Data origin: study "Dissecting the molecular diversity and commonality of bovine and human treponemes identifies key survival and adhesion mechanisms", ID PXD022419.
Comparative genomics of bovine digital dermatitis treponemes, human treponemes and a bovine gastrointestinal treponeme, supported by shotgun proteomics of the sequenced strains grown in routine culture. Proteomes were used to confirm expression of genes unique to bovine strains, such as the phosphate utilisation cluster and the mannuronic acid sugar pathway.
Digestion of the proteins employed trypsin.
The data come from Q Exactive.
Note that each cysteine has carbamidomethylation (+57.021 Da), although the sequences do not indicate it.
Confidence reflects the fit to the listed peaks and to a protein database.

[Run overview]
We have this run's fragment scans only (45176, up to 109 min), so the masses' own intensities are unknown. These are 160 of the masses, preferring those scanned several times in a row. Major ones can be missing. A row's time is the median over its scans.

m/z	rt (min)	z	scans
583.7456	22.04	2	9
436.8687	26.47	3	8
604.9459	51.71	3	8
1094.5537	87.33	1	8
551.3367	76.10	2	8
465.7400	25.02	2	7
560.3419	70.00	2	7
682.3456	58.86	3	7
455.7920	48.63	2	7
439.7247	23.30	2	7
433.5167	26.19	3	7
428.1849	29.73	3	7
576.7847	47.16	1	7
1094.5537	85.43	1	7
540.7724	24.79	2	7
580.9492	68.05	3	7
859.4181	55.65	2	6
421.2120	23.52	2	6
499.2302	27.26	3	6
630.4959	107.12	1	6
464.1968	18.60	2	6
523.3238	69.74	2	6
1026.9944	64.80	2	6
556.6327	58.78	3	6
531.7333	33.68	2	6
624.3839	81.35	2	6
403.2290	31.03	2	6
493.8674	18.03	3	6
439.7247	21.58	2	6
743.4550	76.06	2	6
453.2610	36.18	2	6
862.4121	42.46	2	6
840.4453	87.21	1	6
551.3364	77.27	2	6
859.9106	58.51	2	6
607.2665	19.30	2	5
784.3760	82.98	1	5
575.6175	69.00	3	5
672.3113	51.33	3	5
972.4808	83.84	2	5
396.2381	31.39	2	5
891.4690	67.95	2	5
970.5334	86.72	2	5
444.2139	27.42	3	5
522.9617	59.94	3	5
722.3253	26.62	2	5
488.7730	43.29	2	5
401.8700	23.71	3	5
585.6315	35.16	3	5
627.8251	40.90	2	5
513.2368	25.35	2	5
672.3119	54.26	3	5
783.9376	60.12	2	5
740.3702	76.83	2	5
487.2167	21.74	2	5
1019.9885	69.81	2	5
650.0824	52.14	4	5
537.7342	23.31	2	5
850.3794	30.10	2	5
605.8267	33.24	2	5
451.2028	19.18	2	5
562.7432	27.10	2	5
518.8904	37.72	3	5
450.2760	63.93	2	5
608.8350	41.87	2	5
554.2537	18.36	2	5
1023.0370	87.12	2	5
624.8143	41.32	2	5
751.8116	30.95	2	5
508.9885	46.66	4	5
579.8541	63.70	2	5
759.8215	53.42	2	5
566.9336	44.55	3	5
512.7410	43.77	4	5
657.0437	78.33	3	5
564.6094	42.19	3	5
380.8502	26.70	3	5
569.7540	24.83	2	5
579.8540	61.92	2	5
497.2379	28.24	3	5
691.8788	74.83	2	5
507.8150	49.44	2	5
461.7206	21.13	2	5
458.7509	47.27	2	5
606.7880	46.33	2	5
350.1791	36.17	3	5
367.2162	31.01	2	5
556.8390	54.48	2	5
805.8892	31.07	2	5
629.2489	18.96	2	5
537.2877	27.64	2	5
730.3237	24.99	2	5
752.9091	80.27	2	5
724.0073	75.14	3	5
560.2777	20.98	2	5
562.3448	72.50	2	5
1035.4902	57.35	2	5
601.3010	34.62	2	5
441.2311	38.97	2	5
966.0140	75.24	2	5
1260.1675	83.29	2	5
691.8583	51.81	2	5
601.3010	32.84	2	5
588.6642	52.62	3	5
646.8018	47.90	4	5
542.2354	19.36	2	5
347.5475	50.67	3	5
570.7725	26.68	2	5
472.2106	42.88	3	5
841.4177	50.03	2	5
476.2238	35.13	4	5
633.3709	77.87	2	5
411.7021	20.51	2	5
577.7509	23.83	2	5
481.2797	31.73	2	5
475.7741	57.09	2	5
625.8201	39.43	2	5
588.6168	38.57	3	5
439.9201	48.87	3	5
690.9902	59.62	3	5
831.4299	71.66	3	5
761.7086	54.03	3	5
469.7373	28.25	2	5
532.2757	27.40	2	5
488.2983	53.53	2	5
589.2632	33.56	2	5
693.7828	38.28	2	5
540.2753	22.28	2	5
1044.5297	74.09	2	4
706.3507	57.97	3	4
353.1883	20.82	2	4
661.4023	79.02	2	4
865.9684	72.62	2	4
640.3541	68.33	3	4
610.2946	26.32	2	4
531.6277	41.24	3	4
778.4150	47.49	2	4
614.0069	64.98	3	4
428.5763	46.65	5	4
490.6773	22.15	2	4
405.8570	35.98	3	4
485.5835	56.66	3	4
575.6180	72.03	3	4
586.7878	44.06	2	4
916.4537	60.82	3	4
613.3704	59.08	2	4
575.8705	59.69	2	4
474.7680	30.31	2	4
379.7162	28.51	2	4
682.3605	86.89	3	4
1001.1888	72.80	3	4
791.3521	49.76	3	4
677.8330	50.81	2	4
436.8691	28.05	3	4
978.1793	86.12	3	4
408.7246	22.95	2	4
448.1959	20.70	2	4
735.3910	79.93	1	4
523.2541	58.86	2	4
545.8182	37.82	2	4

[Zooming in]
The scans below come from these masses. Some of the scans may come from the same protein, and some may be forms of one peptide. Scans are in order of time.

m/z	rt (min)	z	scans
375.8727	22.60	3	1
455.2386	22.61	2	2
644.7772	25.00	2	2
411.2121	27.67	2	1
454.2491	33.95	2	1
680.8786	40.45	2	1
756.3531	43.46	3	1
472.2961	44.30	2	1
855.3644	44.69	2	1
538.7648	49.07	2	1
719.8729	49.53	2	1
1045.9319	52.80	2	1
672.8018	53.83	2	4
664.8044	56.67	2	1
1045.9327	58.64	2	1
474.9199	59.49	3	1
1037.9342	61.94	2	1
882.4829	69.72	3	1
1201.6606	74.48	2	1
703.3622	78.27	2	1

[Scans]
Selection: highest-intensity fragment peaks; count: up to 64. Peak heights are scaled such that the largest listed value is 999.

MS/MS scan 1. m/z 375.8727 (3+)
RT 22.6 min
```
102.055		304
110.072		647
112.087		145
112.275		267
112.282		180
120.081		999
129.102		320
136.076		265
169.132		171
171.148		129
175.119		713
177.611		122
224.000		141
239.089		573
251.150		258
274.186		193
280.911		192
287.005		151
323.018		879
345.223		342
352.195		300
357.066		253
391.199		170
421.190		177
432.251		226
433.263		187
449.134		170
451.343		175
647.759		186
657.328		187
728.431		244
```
Fragment annotation:
m/z 175.12: y1
m/z 274.19: y2
m/z 345.22: y3
m/z 432.25: y4
m/z 251.15: b2
m/z 352.20: b3
m/z 391.20: b8^2+
m/z 657.33: y7-H2O
m/z 433.26: b4-H2O
m/z 102.06: immonium E
m/z 110.07: immonium H
m/z 112.09: immonium R-NH3
Best candidate: IHTVEGGSAVR, probability 0.99

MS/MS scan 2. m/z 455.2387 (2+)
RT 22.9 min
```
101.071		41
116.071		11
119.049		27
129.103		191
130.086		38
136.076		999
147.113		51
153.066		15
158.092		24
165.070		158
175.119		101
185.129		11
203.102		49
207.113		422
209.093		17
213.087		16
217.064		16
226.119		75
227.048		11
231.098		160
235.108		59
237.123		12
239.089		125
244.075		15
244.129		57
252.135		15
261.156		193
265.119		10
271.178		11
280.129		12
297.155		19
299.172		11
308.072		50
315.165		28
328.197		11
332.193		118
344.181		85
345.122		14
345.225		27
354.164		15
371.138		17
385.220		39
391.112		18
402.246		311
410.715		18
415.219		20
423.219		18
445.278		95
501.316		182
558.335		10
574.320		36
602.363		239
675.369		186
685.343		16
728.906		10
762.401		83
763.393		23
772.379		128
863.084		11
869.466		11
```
Fragment annotation:
m/z 147.11: y1
m/z 261.16: y2
m/z 332.19: y3
m/z 445.28: y4
m/z 574.32: y5
m/z 675.37: y6
m/z 235.11: b2
m/z 129.10: y1-H2O
m/z 130.09: y1-NH3
m/z 244.13: y2-NH3
m/z 315.17: y3-NH3
m/z 410.72: y7-H2O^2+
m/z 207.11: a2
m/z 185.13: LA internal
m/z 203.10: TE-CO internal
m/z 213.09: TE-H2O internal
m/z 231.10: TE internal
m/z 237.12: YT-CO internal
m/z 265.12: YT internal
m/z 299.17: LAN internal
m/z 344.18: TEL internal
m/z 415.22: TELA internal
m/z 136.08: immonium Y
Best candidate: AYTELANK, probability 0.99
Probable co-eluting peptide: M(ox)CTVGGIR [z=2] - y1 175.12, b2 308.07, y3 345.23, y4 402.25, y5 501.32, y6 602.36

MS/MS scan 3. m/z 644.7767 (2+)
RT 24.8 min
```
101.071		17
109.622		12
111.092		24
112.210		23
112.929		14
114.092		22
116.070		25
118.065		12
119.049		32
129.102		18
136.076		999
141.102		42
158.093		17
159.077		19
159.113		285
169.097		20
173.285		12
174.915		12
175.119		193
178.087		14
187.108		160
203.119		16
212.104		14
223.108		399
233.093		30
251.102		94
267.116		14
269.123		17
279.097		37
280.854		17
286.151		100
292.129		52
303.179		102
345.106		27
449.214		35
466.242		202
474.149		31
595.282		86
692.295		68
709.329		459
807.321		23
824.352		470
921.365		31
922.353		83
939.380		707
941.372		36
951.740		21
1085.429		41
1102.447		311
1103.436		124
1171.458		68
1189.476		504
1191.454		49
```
Fragment annotation:
m/z 175.12: y1
m/z 303.18: y2
m/z 466.24: y3
m/z 595.28: y4
m/z 709.33: y5
m/z 824.35: y6
m/z 939.38: y7
m/z 1102.45: y8
m/z 1189.48: y9
m/z 187.11: b2
m/z 158.09: y1-NH3
m/z 286.15: y2-NH3
m/z 449.21: y3-NH3
m/z 692.30: y5-NH3
m/z 807.32: y6-NH3
m/z 921.37: y7-H2O
m/z 922.35: y7-NH3
m/z 1085.43: y8-NH3
m/z 1171.46: y9-H2O
m/z 169.10: b2-H2O
m/z 159.11: a2
m/z 223.11: SY-CO internal
m/z 233.09: SY-H2O internal
m/z 251.10: SY internal
m/z 279.10: YD internal
m/z 292.13: YQ internal
m/z 345.11: DDN internal
m/z 474.15: DDNE internal
m/z 101.07: immonium Q
m/z 136.08: immonium Y
Best candidate: VSYDDNEYQR, probability 0.99

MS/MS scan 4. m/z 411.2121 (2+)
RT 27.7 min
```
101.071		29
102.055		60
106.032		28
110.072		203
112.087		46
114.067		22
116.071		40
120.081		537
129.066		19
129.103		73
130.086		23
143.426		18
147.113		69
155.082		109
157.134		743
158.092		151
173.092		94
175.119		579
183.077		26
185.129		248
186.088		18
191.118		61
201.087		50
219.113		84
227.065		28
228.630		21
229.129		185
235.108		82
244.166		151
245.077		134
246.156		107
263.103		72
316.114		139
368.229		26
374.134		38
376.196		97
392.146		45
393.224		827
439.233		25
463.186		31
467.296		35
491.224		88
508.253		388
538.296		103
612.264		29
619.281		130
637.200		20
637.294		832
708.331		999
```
Fragment annotation:
m/z 175.12: y1
m/z 246.16: y2
m/z 393.22: y3
m/z 508.25: y4
m/z 637.29: y5
m/z 708.33: y6
m/z 185.13: b2
m/z 158.09: y1-NH3
m/z 229.13: y2-NH3
m/z 376.20: y3-NH3
m/z 491.22: y4-NH3
m/z 619.28: y5-H2O
m/z 157.13: a2
m/z 173.09: AE-CO internal
m/z 183.08: AE-H2O internal
m/z 191.12: FA-CO internal
m/z 201.09: AE internal
m/z 219.11: FA internal
m/z 227.07: ED-H2O internal
m/z 235.11: DF-CO internal
m/z 245.08: ED internal
m/z 263.10: DF internal
m/z 316.11: AED internal
m/z 374.13: EDF-H2O internal
m/z 392.15: EDF internal
m/z 463.19: AEDF internal
m/z 102.06: immonium E
m/z 112.09: immonium R-NH3
m/z 120.08: immonium F
Best candidate: LAEDFAR, probability 0.99

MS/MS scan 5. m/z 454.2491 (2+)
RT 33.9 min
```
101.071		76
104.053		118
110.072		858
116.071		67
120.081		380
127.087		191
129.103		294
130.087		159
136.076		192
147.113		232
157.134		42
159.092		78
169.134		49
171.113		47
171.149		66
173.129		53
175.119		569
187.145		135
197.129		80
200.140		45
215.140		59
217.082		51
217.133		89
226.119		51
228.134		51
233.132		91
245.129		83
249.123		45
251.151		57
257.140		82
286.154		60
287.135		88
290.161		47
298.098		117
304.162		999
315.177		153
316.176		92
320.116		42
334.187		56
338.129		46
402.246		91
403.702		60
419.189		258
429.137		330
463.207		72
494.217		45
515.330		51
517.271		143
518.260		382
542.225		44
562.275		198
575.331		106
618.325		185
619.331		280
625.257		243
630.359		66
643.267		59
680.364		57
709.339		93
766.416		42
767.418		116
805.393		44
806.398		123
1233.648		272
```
Fragment annotation: none made
Best candidate: unassigned

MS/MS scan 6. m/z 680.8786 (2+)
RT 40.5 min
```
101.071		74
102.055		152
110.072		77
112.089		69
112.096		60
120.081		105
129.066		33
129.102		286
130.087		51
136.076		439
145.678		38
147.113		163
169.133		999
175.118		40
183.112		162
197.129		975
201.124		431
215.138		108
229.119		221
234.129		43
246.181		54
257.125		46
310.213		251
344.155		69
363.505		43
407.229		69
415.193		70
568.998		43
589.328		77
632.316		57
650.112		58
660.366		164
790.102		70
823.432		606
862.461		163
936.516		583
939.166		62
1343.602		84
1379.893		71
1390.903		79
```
Fragment annotation:
m/z 147.11: y1
m/z 246.18: y2
m/z 589.33: y6
m/z 660.37: y7
m/z 823.43: y8
m/z 936.52: y9
m/z 229.12: b2
m/z 129.10: y1-H2O
m/z 130.09: y1-NH3
m/z 407.23: b4-H2O
m/z 102.06: a1
m/z 201.12: a2
m/z 169.13: VP-CO internal
m/z 197.13: VP internal
m/z 257.13: NAA internal
m/z 310.21: PVI internal
m/z 344.16: ASNA internal
m/z 136.08: immonium Y
Best candidate: EVPVIYASNAAVK, probability 0.99

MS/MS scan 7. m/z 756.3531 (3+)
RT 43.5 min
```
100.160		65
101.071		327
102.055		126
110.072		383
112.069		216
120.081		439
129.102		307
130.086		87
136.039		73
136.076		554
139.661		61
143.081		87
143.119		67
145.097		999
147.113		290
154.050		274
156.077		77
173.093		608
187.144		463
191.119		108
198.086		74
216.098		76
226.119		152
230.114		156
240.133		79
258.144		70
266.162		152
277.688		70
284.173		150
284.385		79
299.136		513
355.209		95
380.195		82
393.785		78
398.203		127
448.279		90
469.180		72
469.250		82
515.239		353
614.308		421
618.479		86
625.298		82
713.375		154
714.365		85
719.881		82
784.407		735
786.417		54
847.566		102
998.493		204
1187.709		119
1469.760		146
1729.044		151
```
Fragment annotation:
m/z 147.11: y1
m/z 284.17: y2
m/z 355.21: y3
m/z 515.24: y4
m/z 614.31: y5
m/z 713.38: y6
m/z 784.41: y7
m/z 173.09: b2
m/z 230.11: b3
m/z 129.10: y1-H2O
m/z 130.09: y1-NH3
m/z 266.16: y2-H2O
m/z 299.14: b4-H2O
m/z 398.20: b5-H2O
m/z 145.10: a2
m/z 198.09: AGS-H2O internal
m/z 216.10: AGS internal
m/z 240.13: SVA-H2O internal
m/z 258.14: SVA internal
m/z 102.06: immonium E
m/z 110.07: immonium H
m/z 120.08: immonium F
m/z 136.08: immonium Y
Best candidate: TAGSVAFDNENYDVAVVCAHK, probability 0.99

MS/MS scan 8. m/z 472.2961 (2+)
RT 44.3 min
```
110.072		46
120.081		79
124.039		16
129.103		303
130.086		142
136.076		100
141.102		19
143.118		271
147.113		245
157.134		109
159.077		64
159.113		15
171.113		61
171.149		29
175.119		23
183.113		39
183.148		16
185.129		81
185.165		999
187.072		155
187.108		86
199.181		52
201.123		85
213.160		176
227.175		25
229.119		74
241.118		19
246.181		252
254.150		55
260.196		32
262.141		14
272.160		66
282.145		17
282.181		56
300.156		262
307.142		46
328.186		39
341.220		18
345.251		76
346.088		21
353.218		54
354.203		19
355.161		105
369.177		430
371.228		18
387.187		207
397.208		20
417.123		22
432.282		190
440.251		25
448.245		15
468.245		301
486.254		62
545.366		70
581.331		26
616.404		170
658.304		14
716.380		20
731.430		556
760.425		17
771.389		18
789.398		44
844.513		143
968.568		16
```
Fragment annotation:
m/z 147.11: y1
m/z 246.18: y2
m/z 345.25: y3
m/z 432.28: y4
m/z 545.37: y5
m/z 616.40: y6
m/z 731.43: y7
m/z 844.51: y8
m/z 213.16: b2
m/z 328.19: b3
m/z 129.10: y1-H2O
m/z 130.09: y1-NH3
m/z 581.33: b6-H2O
m/z 185.17: a2
m/z 157.13: AL-CO internal
m/z 159.08: DA-CO internal
m/z 159.11: SV-CO internal
m/z 183.11: LS-H2O internal
m/z 185.13: AL internal
m/z 187.07: DA internal
m/z 187.11: SV internal
m/z 201.12: LS internal
m/z 229.12: LD internal
m/z 254.15: ALS-H2O internal
m/z 272.16: ALS internal
m/z 300.16: LDA internal
m/z 371.23: ALSV internal
m/z 387.19: DALS internal
Best candidate: VLDALSVVK, probability 0.99

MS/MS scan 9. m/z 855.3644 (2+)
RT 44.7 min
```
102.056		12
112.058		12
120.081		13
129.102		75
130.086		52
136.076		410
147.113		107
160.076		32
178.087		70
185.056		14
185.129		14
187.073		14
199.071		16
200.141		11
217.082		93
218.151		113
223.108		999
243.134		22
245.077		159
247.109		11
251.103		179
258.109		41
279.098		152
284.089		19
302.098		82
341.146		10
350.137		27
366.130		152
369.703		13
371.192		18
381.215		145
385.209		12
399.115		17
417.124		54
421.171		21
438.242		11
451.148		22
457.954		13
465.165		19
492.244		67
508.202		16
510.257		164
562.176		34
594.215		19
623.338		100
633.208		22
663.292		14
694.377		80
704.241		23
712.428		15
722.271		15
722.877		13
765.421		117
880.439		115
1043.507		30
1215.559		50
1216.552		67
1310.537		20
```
Fragment annotation:
m/z 147.11: y1
m/z 218.15: y2
m/z 381.22: y3
m/z 510.26: y4
m/z 623.34: y5
m/z 694.38: y6
m/z 765.42: y7
m/z 880.44: y8
m/z 1043.51: y9
m/z 1215.56: y11
m/z 251.10: b2
m/z 366.13: b3
m/z 129.10: y1-H2O
m/z 130.09: y1-NH3
m/z 200.14: y2-H2O
m/z 492.24: y4-H2O
m/z 223.11: a2
m/z 185.13: AI internal
m/z 187.07: EG internal
m/z 217.08: DE-CO internal
m/z 243.13: IE internal
m/z 245.08: DE internal
m/z 258.11: DAA internal
m/z 279.10: YD internal
m/z 284.09: DEG-H2O internal
m/z 302.10: DEG internal
m/z 350.14: YDA internal
m/z 371.19: DAAI internal
m/z 385.21: AAIE internal
m/z 417.12: DEGD internal
m/z 421.17: YDAA internal
m/z 451.15: GDYD internal
m/z 465.17: YDEG internal
m/z 102.06: immonium E
m/z 136.08: immonium Y
m/z 1216.55: y11 isotope
Best candidate: SYDEGDYDAAIEYAK, probability 0.99

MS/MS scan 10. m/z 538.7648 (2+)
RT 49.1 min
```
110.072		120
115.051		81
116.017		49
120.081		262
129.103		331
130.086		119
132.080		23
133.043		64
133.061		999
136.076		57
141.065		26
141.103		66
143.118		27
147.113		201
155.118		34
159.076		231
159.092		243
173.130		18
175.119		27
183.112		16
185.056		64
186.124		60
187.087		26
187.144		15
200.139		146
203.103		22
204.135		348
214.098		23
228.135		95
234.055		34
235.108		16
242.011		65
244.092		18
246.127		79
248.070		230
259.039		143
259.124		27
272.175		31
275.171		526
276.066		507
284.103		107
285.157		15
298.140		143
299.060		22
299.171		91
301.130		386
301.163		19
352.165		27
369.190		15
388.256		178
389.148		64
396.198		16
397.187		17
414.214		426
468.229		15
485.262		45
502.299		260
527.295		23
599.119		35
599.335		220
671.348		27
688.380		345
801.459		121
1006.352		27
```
Fragment annotation:
m/z 147.11: y1
m/z 204.14: y2
m/z 275.17: y3
m/z 388.26: y4
m/z 502.30: y5
m/z 688.38: y6
m/z 801.46: y7
m/z 276.07: b2
m/z 389.15: b3
m/z 129.10: y1-H2O
m/z 130.09: y1-NH3
m/z 186.12: y2-H2O
m/z 671.35: y6-NH3
m/z 248.07: a2
m/z 299.17: NIA internal
m/z 414.21: LWN internal
m/z 527.30: LWNI internal
m/z 133.04: immonium C(cam)
m/z 159.09: immonium W
Best candidate: DCLWNIAGK, probability 0.99

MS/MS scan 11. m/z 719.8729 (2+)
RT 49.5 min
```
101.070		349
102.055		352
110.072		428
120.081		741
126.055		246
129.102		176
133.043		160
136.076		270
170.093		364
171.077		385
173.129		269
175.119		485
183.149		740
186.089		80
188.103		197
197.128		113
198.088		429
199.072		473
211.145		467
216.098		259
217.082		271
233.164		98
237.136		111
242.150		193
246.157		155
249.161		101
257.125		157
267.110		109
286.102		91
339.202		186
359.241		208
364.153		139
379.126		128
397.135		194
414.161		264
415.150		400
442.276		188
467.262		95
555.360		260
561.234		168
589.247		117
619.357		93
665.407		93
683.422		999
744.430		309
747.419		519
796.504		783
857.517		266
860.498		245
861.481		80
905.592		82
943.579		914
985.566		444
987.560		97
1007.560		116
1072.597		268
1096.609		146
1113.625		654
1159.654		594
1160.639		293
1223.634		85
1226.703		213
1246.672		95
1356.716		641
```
Fragment annotation:
m/z 175.12: y1
m/z 246.16: y2
m/z 359.24: y3
m/z 619.36: y5
m/z 747.42: y6
m/z 860.50: y7
m/z 1007.56: y8
m/z 1223.63: y10
m/z 216.10: b2
m/z 442.28: y4-CH4SO
m/z 555.36: y5-CH4SO
m/z 683.42: y6-CH4SO
m/z 796.50: y7-CH4SO
m/z 943.58: y8-CH4SO
m/z 1159.65: y10-CH4SO
m/z 198.09: b2-H2O
m/z 199.07: b2-NH3
m/z 286.10: b3-NH3
m/z 414.16: b4-H2O
m/z 415.15: b4-NH3
m/z 561.23: b5-H2O
m/z 101.07: a1
m/z 188.10: a2
m/z 364.15: SEF internal
m/z 102.06: immonium E
m/z 120.08: immonium F
Best candidate: QSSEFIQLM(ox)LAR, probability 0.99

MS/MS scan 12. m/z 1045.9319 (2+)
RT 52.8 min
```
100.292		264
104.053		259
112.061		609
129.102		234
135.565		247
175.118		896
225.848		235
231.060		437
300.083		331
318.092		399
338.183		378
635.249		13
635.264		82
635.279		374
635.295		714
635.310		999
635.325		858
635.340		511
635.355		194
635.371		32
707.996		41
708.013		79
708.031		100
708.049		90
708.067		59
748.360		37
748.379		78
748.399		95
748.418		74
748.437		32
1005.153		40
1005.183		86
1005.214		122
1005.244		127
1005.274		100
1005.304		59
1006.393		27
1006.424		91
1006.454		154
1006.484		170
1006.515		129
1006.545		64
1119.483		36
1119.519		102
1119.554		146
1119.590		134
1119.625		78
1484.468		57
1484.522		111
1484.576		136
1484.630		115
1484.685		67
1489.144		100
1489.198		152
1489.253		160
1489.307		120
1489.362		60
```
Fragment annotation:
m/z 175.12: y1
m/z 338.18: y2
m/z 635.31: y5
m/z 748.40: y6
m/z 1006.48: y8
m/z 1119.55: y9
m/z 231.06: b2
m/z 318.09: b3
m/z 300.08: b3-H2O
m/z 104.05: immonium M
Best candidate: DDSMSSDSM(ox)LEELPAEYR, probability 0.80; or DDSM(ox)SSDSMLEELPAEYR, probability 0.10

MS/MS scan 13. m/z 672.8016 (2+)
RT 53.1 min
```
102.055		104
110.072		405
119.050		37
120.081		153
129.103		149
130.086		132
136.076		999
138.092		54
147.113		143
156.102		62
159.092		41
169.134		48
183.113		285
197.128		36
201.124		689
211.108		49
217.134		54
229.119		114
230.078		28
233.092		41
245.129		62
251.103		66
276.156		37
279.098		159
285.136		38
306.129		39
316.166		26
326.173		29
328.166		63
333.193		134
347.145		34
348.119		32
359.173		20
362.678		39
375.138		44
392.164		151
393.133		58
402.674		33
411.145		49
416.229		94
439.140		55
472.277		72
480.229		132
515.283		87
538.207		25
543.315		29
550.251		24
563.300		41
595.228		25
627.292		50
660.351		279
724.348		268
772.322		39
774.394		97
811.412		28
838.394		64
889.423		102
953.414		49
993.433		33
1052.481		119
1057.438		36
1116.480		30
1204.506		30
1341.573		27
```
Fragment annotation:
m/z 147.11: y1
m/z 333.19: y2
m/z 480.23: y3
m/z 627.29: y4
m/z 724.35: y5
m/z 362.68: y5^2+
m/z 838.39: y6
m/z 953.41: y7
m/z 1116.48: y8
m/z 229.12: b2
m/z 129.10: y1-H2O
m/z 130.09: y1-NH3
m/z 316.17: y2-NH3
m/z 416.23: y3-CH4SO
m/z 563.30: y4-CH4SO
m/z 660.35: y5-CH4SO
m/z 774.39: y6-CH4SO
m/z 889.42: y7-CH4SO
m/z 1052.48: y8-CH4SO
m/z 211.11: b2-H2O
m/z 102.06: a1
m/z 201.12: a2
m/z 217.13: PF-CO internal
m/z 230.08: DN internal
m/z 245.13: PF internal
m/z 251.10: YD-CO internal
m/z 279.10: YD internal
m/z 359.17: NPF internal
m/z 392.16: PFM(ox) internal
m/z 120.08: immonium F
m/z 136.08: immonium Y
m/z 159.09: immonium W
Best candidate: EVYDNPFM(ox)WK, probability 0.99

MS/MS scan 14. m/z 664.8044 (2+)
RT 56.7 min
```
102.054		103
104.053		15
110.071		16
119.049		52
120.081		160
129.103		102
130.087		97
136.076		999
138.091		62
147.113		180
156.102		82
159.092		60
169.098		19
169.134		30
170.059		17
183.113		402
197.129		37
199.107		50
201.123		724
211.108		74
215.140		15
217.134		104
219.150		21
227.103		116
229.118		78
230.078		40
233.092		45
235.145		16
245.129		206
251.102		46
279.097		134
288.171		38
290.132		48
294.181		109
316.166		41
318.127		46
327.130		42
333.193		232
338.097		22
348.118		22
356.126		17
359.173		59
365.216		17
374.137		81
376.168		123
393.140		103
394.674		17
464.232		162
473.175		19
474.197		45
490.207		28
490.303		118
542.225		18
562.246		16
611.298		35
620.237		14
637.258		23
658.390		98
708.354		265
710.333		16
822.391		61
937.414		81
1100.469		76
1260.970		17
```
Compared with scan 13, this peptide measures about 15.99 Da lighter. Recurring here: that scan's b2, y1 and y2. Moved by the same mass: that scan's y3 to 464.23, y4 to 611.30, y5 to 708.35, y6 to 822.39, y7 to 937.41.
Fragment annotation:
m/z 147.11: y1
m/z 333.19: y2
m/z 464.23: y3
m/z 611.30: y4
m/z 708.35: y5
m/z 822.39: y6
m/z 937.41: y7
m/z 1100.47: y8
m/z 229.12: b2
m/z 129.10: y1-H2O
m/z 130.09: y1-NH3
m/z 316.17: y2-NH3
m/z 542.23: y8-NH3^2+
m/z 211.11: b2-H2O
m/z 102.05: a1
m/z 201.12: a2
m/z 217.13: PF-CO internal
m/z 230.08: DN internal
m/z 245.13: PF internal
m/z 251.10: YD-CO internal
m/z 279.10: YD internal
m/z 290.13: MW-CO internal
m/z 318.13: MW internal
m/z 327.13: DNP internal
m/z 359.17: NPF internal
m/z 376.17: PFM internal
m/z 393.14: YDN internal
m/z 474.20: DNPF internal
m/z 562.25: PFMW internal
m/z 104.05: immonium M
m/z 120.08: immonium F
m/z 136.08: immonium Y
m/z 159.09: immonium W
Best candidate: EVYDNPFMWK, probability 0.99

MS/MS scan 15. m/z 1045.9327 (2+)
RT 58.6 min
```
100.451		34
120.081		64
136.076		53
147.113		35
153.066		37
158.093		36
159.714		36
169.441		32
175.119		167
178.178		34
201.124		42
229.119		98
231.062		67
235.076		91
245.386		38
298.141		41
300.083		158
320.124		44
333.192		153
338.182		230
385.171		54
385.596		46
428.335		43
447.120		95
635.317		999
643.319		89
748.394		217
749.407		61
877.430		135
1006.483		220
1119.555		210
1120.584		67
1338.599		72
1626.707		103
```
Fragment annotation:
m/z 175.12: y1
m/z 338.18: y2
m/z 635.32: y5
m/z 748.39: y6
m/z 877.43: y7
m/z 1006.48: y8
m/z 1119.56: y9
m/z 1626.71: y14
m/z 231.06: b2
m/z 158.09: y1-NH3
m/z 300.08: b3-H2O
m/z 447.12: b4-H2O
m/z 235.08: SM(ox) internal
m/z 298.14: PAE internal
m/z 136.08: immonium Y
Best candidate: DDSM(ox)SSDSMLEELPAEYR, probability 0.95

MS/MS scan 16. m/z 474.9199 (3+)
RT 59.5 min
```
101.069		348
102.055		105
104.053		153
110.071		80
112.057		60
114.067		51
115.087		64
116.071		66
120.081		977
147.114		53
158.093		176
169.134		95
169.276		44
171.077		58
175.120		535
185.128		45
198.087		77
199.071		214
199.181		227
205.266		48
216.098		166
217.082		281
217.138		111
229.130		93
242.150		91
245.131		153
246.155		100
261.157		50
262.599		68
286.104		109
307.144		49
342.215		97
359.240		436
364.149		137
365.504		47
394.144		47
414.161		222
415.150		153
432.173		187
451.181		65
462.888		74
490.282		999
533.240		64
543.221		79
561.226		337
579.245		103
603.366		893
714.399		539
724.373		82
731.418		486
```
Against scan 11, this peptide measures about 15.99 Da lighter. Shared peaks include scan 11's b2, y1, y2 and y3. Shifted by that mass: scan 11's y5 to 603.37, y6 to 731.42.
Fragment annotation:
m/z 175.12: y1
m/z 246.16: y2
m/z 359.24: y3
m/z 490.28: y4
m/z 603.37: y5
m/z 731.42: y6
m/z 216.10: b2
m/z 432.17: b4
m/z 579.25: b5
m/z 158.09: y1-NH3
m/z 229.13: y2-NH3
m/z 342.22: y3-NH3
m/z 714.40: y6-NH3
m/z 198.09: b2-H2O
m/z 199.07: b2-NH3
m/z 286.10: b3-NH3
m/z 414.16: b4-H2O
m/z 415.15: b4-NH3
m/z 561.23: b5-H2O
m/z 185.13: LA internal
m/z 217.08: SE internal
m/z 217.14: LM-CO internal
m/z 242.15: IQ internal
m/z 245.13: LM internal
m/z 364.15: SEF internal
m/z 451.18: SSEF internal
m/z 102.06: immonium E
m/z 104.05: immonium M
m/z 120.08: immonium F
Best candidate: QSSEFIQLMLAR, probability 0.99

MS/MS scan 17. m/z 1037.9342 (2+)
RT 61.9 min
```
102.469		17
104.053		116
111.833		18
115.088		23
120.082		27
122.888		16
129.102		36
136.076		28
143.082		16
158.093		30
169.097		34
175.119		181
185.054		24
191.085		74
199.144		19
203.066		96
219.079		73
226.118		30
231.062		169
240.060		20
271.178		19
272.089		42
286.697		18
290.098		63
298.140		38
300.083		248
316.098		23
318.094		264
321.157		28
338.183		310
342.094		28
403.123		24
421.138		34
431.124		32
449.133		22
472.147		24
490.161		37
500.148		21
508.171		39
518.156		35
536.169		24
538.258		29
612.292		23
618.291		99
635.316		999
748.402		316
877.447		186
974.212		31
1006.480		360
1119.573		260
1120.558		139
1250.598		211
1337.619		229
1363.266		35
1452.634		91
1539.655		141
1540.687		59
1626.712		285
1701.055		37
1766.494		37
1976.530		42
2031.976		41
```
Relative to scan 15, the neutral mass is about 16.00 Da lighter. Recurring here: scan 15's y1, y2, y5, y6, y7, y8, y9 and y14.
Fragment annotation:
m/z 175.12: y1
m/z 338.18: y2
m/z 538.26: y4
m/z 635.32: y5
m/z 748.40: y6
m/z 877.45: y7
m/z 1006.48: y8
m/z 1119.57: y9
m/z 1250.60: y10
m/z 1337.62: y11
m/z 1626.71: y14
m/z 231.06: b2
m/z 318.09: b3
m/z 449.13: b4
m/z 536.17: b5
m/z 158.09: y1-NH3
m/z 321.16: y2-NH3
m/z 618.29: y5-NH3
m/z 300.08: b3-H2O
m/z 431.12: b4-H2O
m/z 518.16: b5-H2O
m/z 203.07: a2
m/z 290.10: a3
m/z 421.14: a4
m/z 508.17: a5
m/z 169.10: PA internal
m/z 191.09: SM-CO internal
m/z 219.08: SM internal
m/z 298.14: PAE internal
m/z 104.05: immonium M
m/z 136.08: immonium Y
Best candidate: DDSMSSDSMLEELPAEYR, probability 0.99

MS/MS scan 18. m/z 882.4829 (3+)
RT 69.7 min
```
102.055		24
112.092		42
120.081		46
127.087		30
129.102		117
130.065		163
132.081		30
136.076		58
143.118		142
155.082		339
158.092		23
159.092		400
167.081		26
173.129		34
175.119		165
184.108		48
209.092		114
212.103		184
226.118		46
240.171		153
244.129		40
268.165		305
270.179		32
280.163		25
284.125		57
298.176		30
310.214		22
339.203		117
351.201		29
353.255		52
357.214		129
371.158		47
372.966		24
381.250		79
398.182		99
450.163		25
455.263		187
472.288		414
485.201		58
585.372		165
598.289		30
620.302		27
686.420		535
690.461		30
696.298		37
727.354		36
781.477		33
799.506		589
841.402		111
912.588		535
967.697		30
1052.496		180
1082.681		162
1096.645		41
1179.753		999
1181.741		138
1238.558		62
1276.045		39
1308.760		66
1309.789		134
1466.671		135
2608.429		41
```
Fragment annotation:
m/z 175.12: y1
m/z 472.29: y4
m/z 585.37: y5
m/z 686.42: y6
m/z 799.51: y7
m/z 912.59: y8
m/z 1082.68: y10
m/z 1179.75: y11
m/z 244.13: b2
m/z 357.21: b3
m/z 727.35: b7
m/z 841.40: b8
m/z 1052.50: b10
m/z 1238.56: b11
m/z 1466.67: b13
m/z 158.09: y1-NH3
m/z 455.26: y4-NH3
m/z 781.48: y7-H2O
m/z 226.12: b2-H2O
m/z 339.20: b3-H2O
m/z 127.09: PG-CO internal
m/z 155.08: PG internal
m/z 184.11: NP-CO internal
m/z 212.10: NP internal
m/z 268.17: PGI internal
m/z 280.16: IPS-H2O internal
m/z 284.13: PDA internal
m/z 298.18: IPS internal
m/z 371.16: PDAS internal
m/z 381.25: PGII internal
m/z 398.18: PNW internal
m/z 485.20: PDASN internal
m/z 102.06: immonium E
m/z 159.09: immonium W
Best candidate: DKLPDASNPNWVEPGIILTIPSIR, probability 0.99

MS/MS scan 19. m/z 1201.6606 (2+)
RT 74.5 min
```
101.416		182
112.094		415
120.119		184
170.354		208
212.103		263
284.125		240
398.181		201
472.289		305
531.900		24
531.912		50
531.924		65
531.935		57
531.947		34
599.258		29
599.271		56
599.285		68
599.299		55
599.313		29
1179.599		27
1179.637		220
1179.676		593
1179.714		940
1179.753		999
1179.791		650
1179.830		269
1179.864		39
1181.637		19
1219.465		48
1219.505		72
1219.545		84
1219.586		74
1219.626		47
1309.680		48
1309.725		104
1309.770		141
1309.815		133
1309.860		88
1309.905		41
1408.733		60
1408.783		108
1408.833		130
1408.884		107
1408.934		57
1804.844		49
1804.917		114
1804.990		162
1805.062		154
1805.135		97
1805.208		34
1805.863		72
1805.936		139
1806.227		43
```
Fragment annotation:
m/z 472.29: y4
m/z 1179.75: y11
m/z 1805.06: y16
Best candidate: LPDASNPNWVEPGIILTIPSIR, probability 0.60

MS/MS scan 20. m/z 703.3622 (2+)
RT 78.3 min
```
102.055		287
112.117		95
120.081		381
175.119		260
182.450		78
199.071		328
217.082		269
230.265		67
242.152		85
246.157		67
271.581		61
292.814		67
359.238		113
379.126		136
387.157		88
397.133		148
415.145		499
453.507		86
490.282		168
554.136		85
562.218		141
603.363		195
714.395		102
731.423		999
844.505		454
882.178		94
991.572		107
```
Relative to scan 16, the neutral mass is about 17.03 Da lighter. Shared peaks include that scan's y1, y2, y3, y4, y5 and y6. Shifted by that mass: that scan's b2 to 199.07, b4 to 415.15, b5 to 562.22.
Fragment annotation:
m/z 175.12: y1
m/z 246.16: y2
m/z 359.24: y3
m/z 490.28: y4
m/z 603.36: y5
m/z 731.42: y6
m/z 844.51: y7
m/z 991.57: y8
m/z 199.07: b2
m/z 415.15: b4
m/z 562.22: b5
m/z 714.40: y6-NH3
m/z 397.13: b4-H2O
m/z 217.08: SE internal
m/z 242.15: IQ internal
m/z 102.06: immonium E
m/z 120.08: immonium F
Best candidate: (pyro)-QSSEFIQLMLAR, probability 0.99

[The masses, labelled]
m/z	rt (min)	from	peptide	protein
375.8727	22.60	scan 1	IHTVEGGSAVR	Uncharacterized protein (S5ZVS3)
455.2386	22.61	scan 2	AYTELANK	Treponemal membrane protein (S5ZXV9)
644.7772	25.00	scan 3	VSYDDNEYQR	Treponemal membrane protein (S5ZXV9)
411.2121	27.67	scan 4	LAEDFAR	Treponemal membrane protein (S5ZXV9)
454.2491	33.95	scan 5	unassigned	-
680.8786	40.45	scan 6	EVPVIYASNAAVK	Uncharacterized protein (S5ZVS3)
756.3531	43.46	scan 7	TAGSVAFDNENYDVAVVCAHK	Treponemal membrane protein (S5ZXV9)
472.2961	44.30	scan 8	VLDALSVVK	Treponemal membrane protein (S5ZXV9)
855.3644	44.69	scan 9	SYDEGDYDAAIEYAK	Treponemal membrane protein (S5ZXV9)
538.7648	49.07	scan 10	DCLWNIAGK	Treponemal membrane protein (S5ZXV9)
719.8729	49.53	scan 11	QSSEFIQLM(ox)LAR	Treponemal membrane protein (S5ZXV9)
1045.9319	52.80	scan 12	DDSMSSDSM(ox)LEELPAEYR (site uncertain)	Treponemal membrane protein (S5ZXV9)
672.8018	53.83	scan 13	EVYDNPFM(ox)WK	Treponemal membrane protein (S5ZXV9)
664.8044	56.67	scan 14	EVYDNPFMWK	Treponemal membrane protein (S5ZXV9)
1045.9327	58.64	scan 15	DDSM(ox)SSDSMLEELPAEYR	Treponemal membrane protein (S5ZXV9)
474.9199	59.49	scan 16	QSSEFIQLMLAR	Treponemal membrane protein (S5ZXV9)
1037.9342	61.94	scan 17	DDSMSSDSMLEELPAEYR	Treponemal membrane protein (S5ZXV9)
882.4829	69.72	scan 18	DKLPDASNPNWVEPGIILTIPSIR	Treponemal membrane protein (S5ZXV9)
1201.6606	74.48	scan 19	LPDASNPNWVEPGIILTIPSIR (uncertain)	Treponemal membrane protein (S5ZXV9), if the peptide is right
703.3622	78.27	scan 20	(pyro)-QSSEFIQLMLAR	Treponemal membrane protein (S5ZXV9)

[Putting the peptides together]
- Scans 1 and 6: 2 peptides of Uncharacterized protein (TPE_1941, S5ZVS3, Treponema pedis). These scans cover residues 550-562 and 568-578 of its 706 residues.
- Scans 2, 3, 4, 7, 8, 9, 10, 11, 12, 13, 14, 15, 16, 17, 18 and 20: 11 peptides of Treponemal membrane protein (TPE_0312, S5ZXV9, Treponema pedis). These scans cover residues 20-29, 33-74, 112-141, 155-172, 181-189, 191-200 and 208-231 of its 251 residues. Scan 19 may belong here too.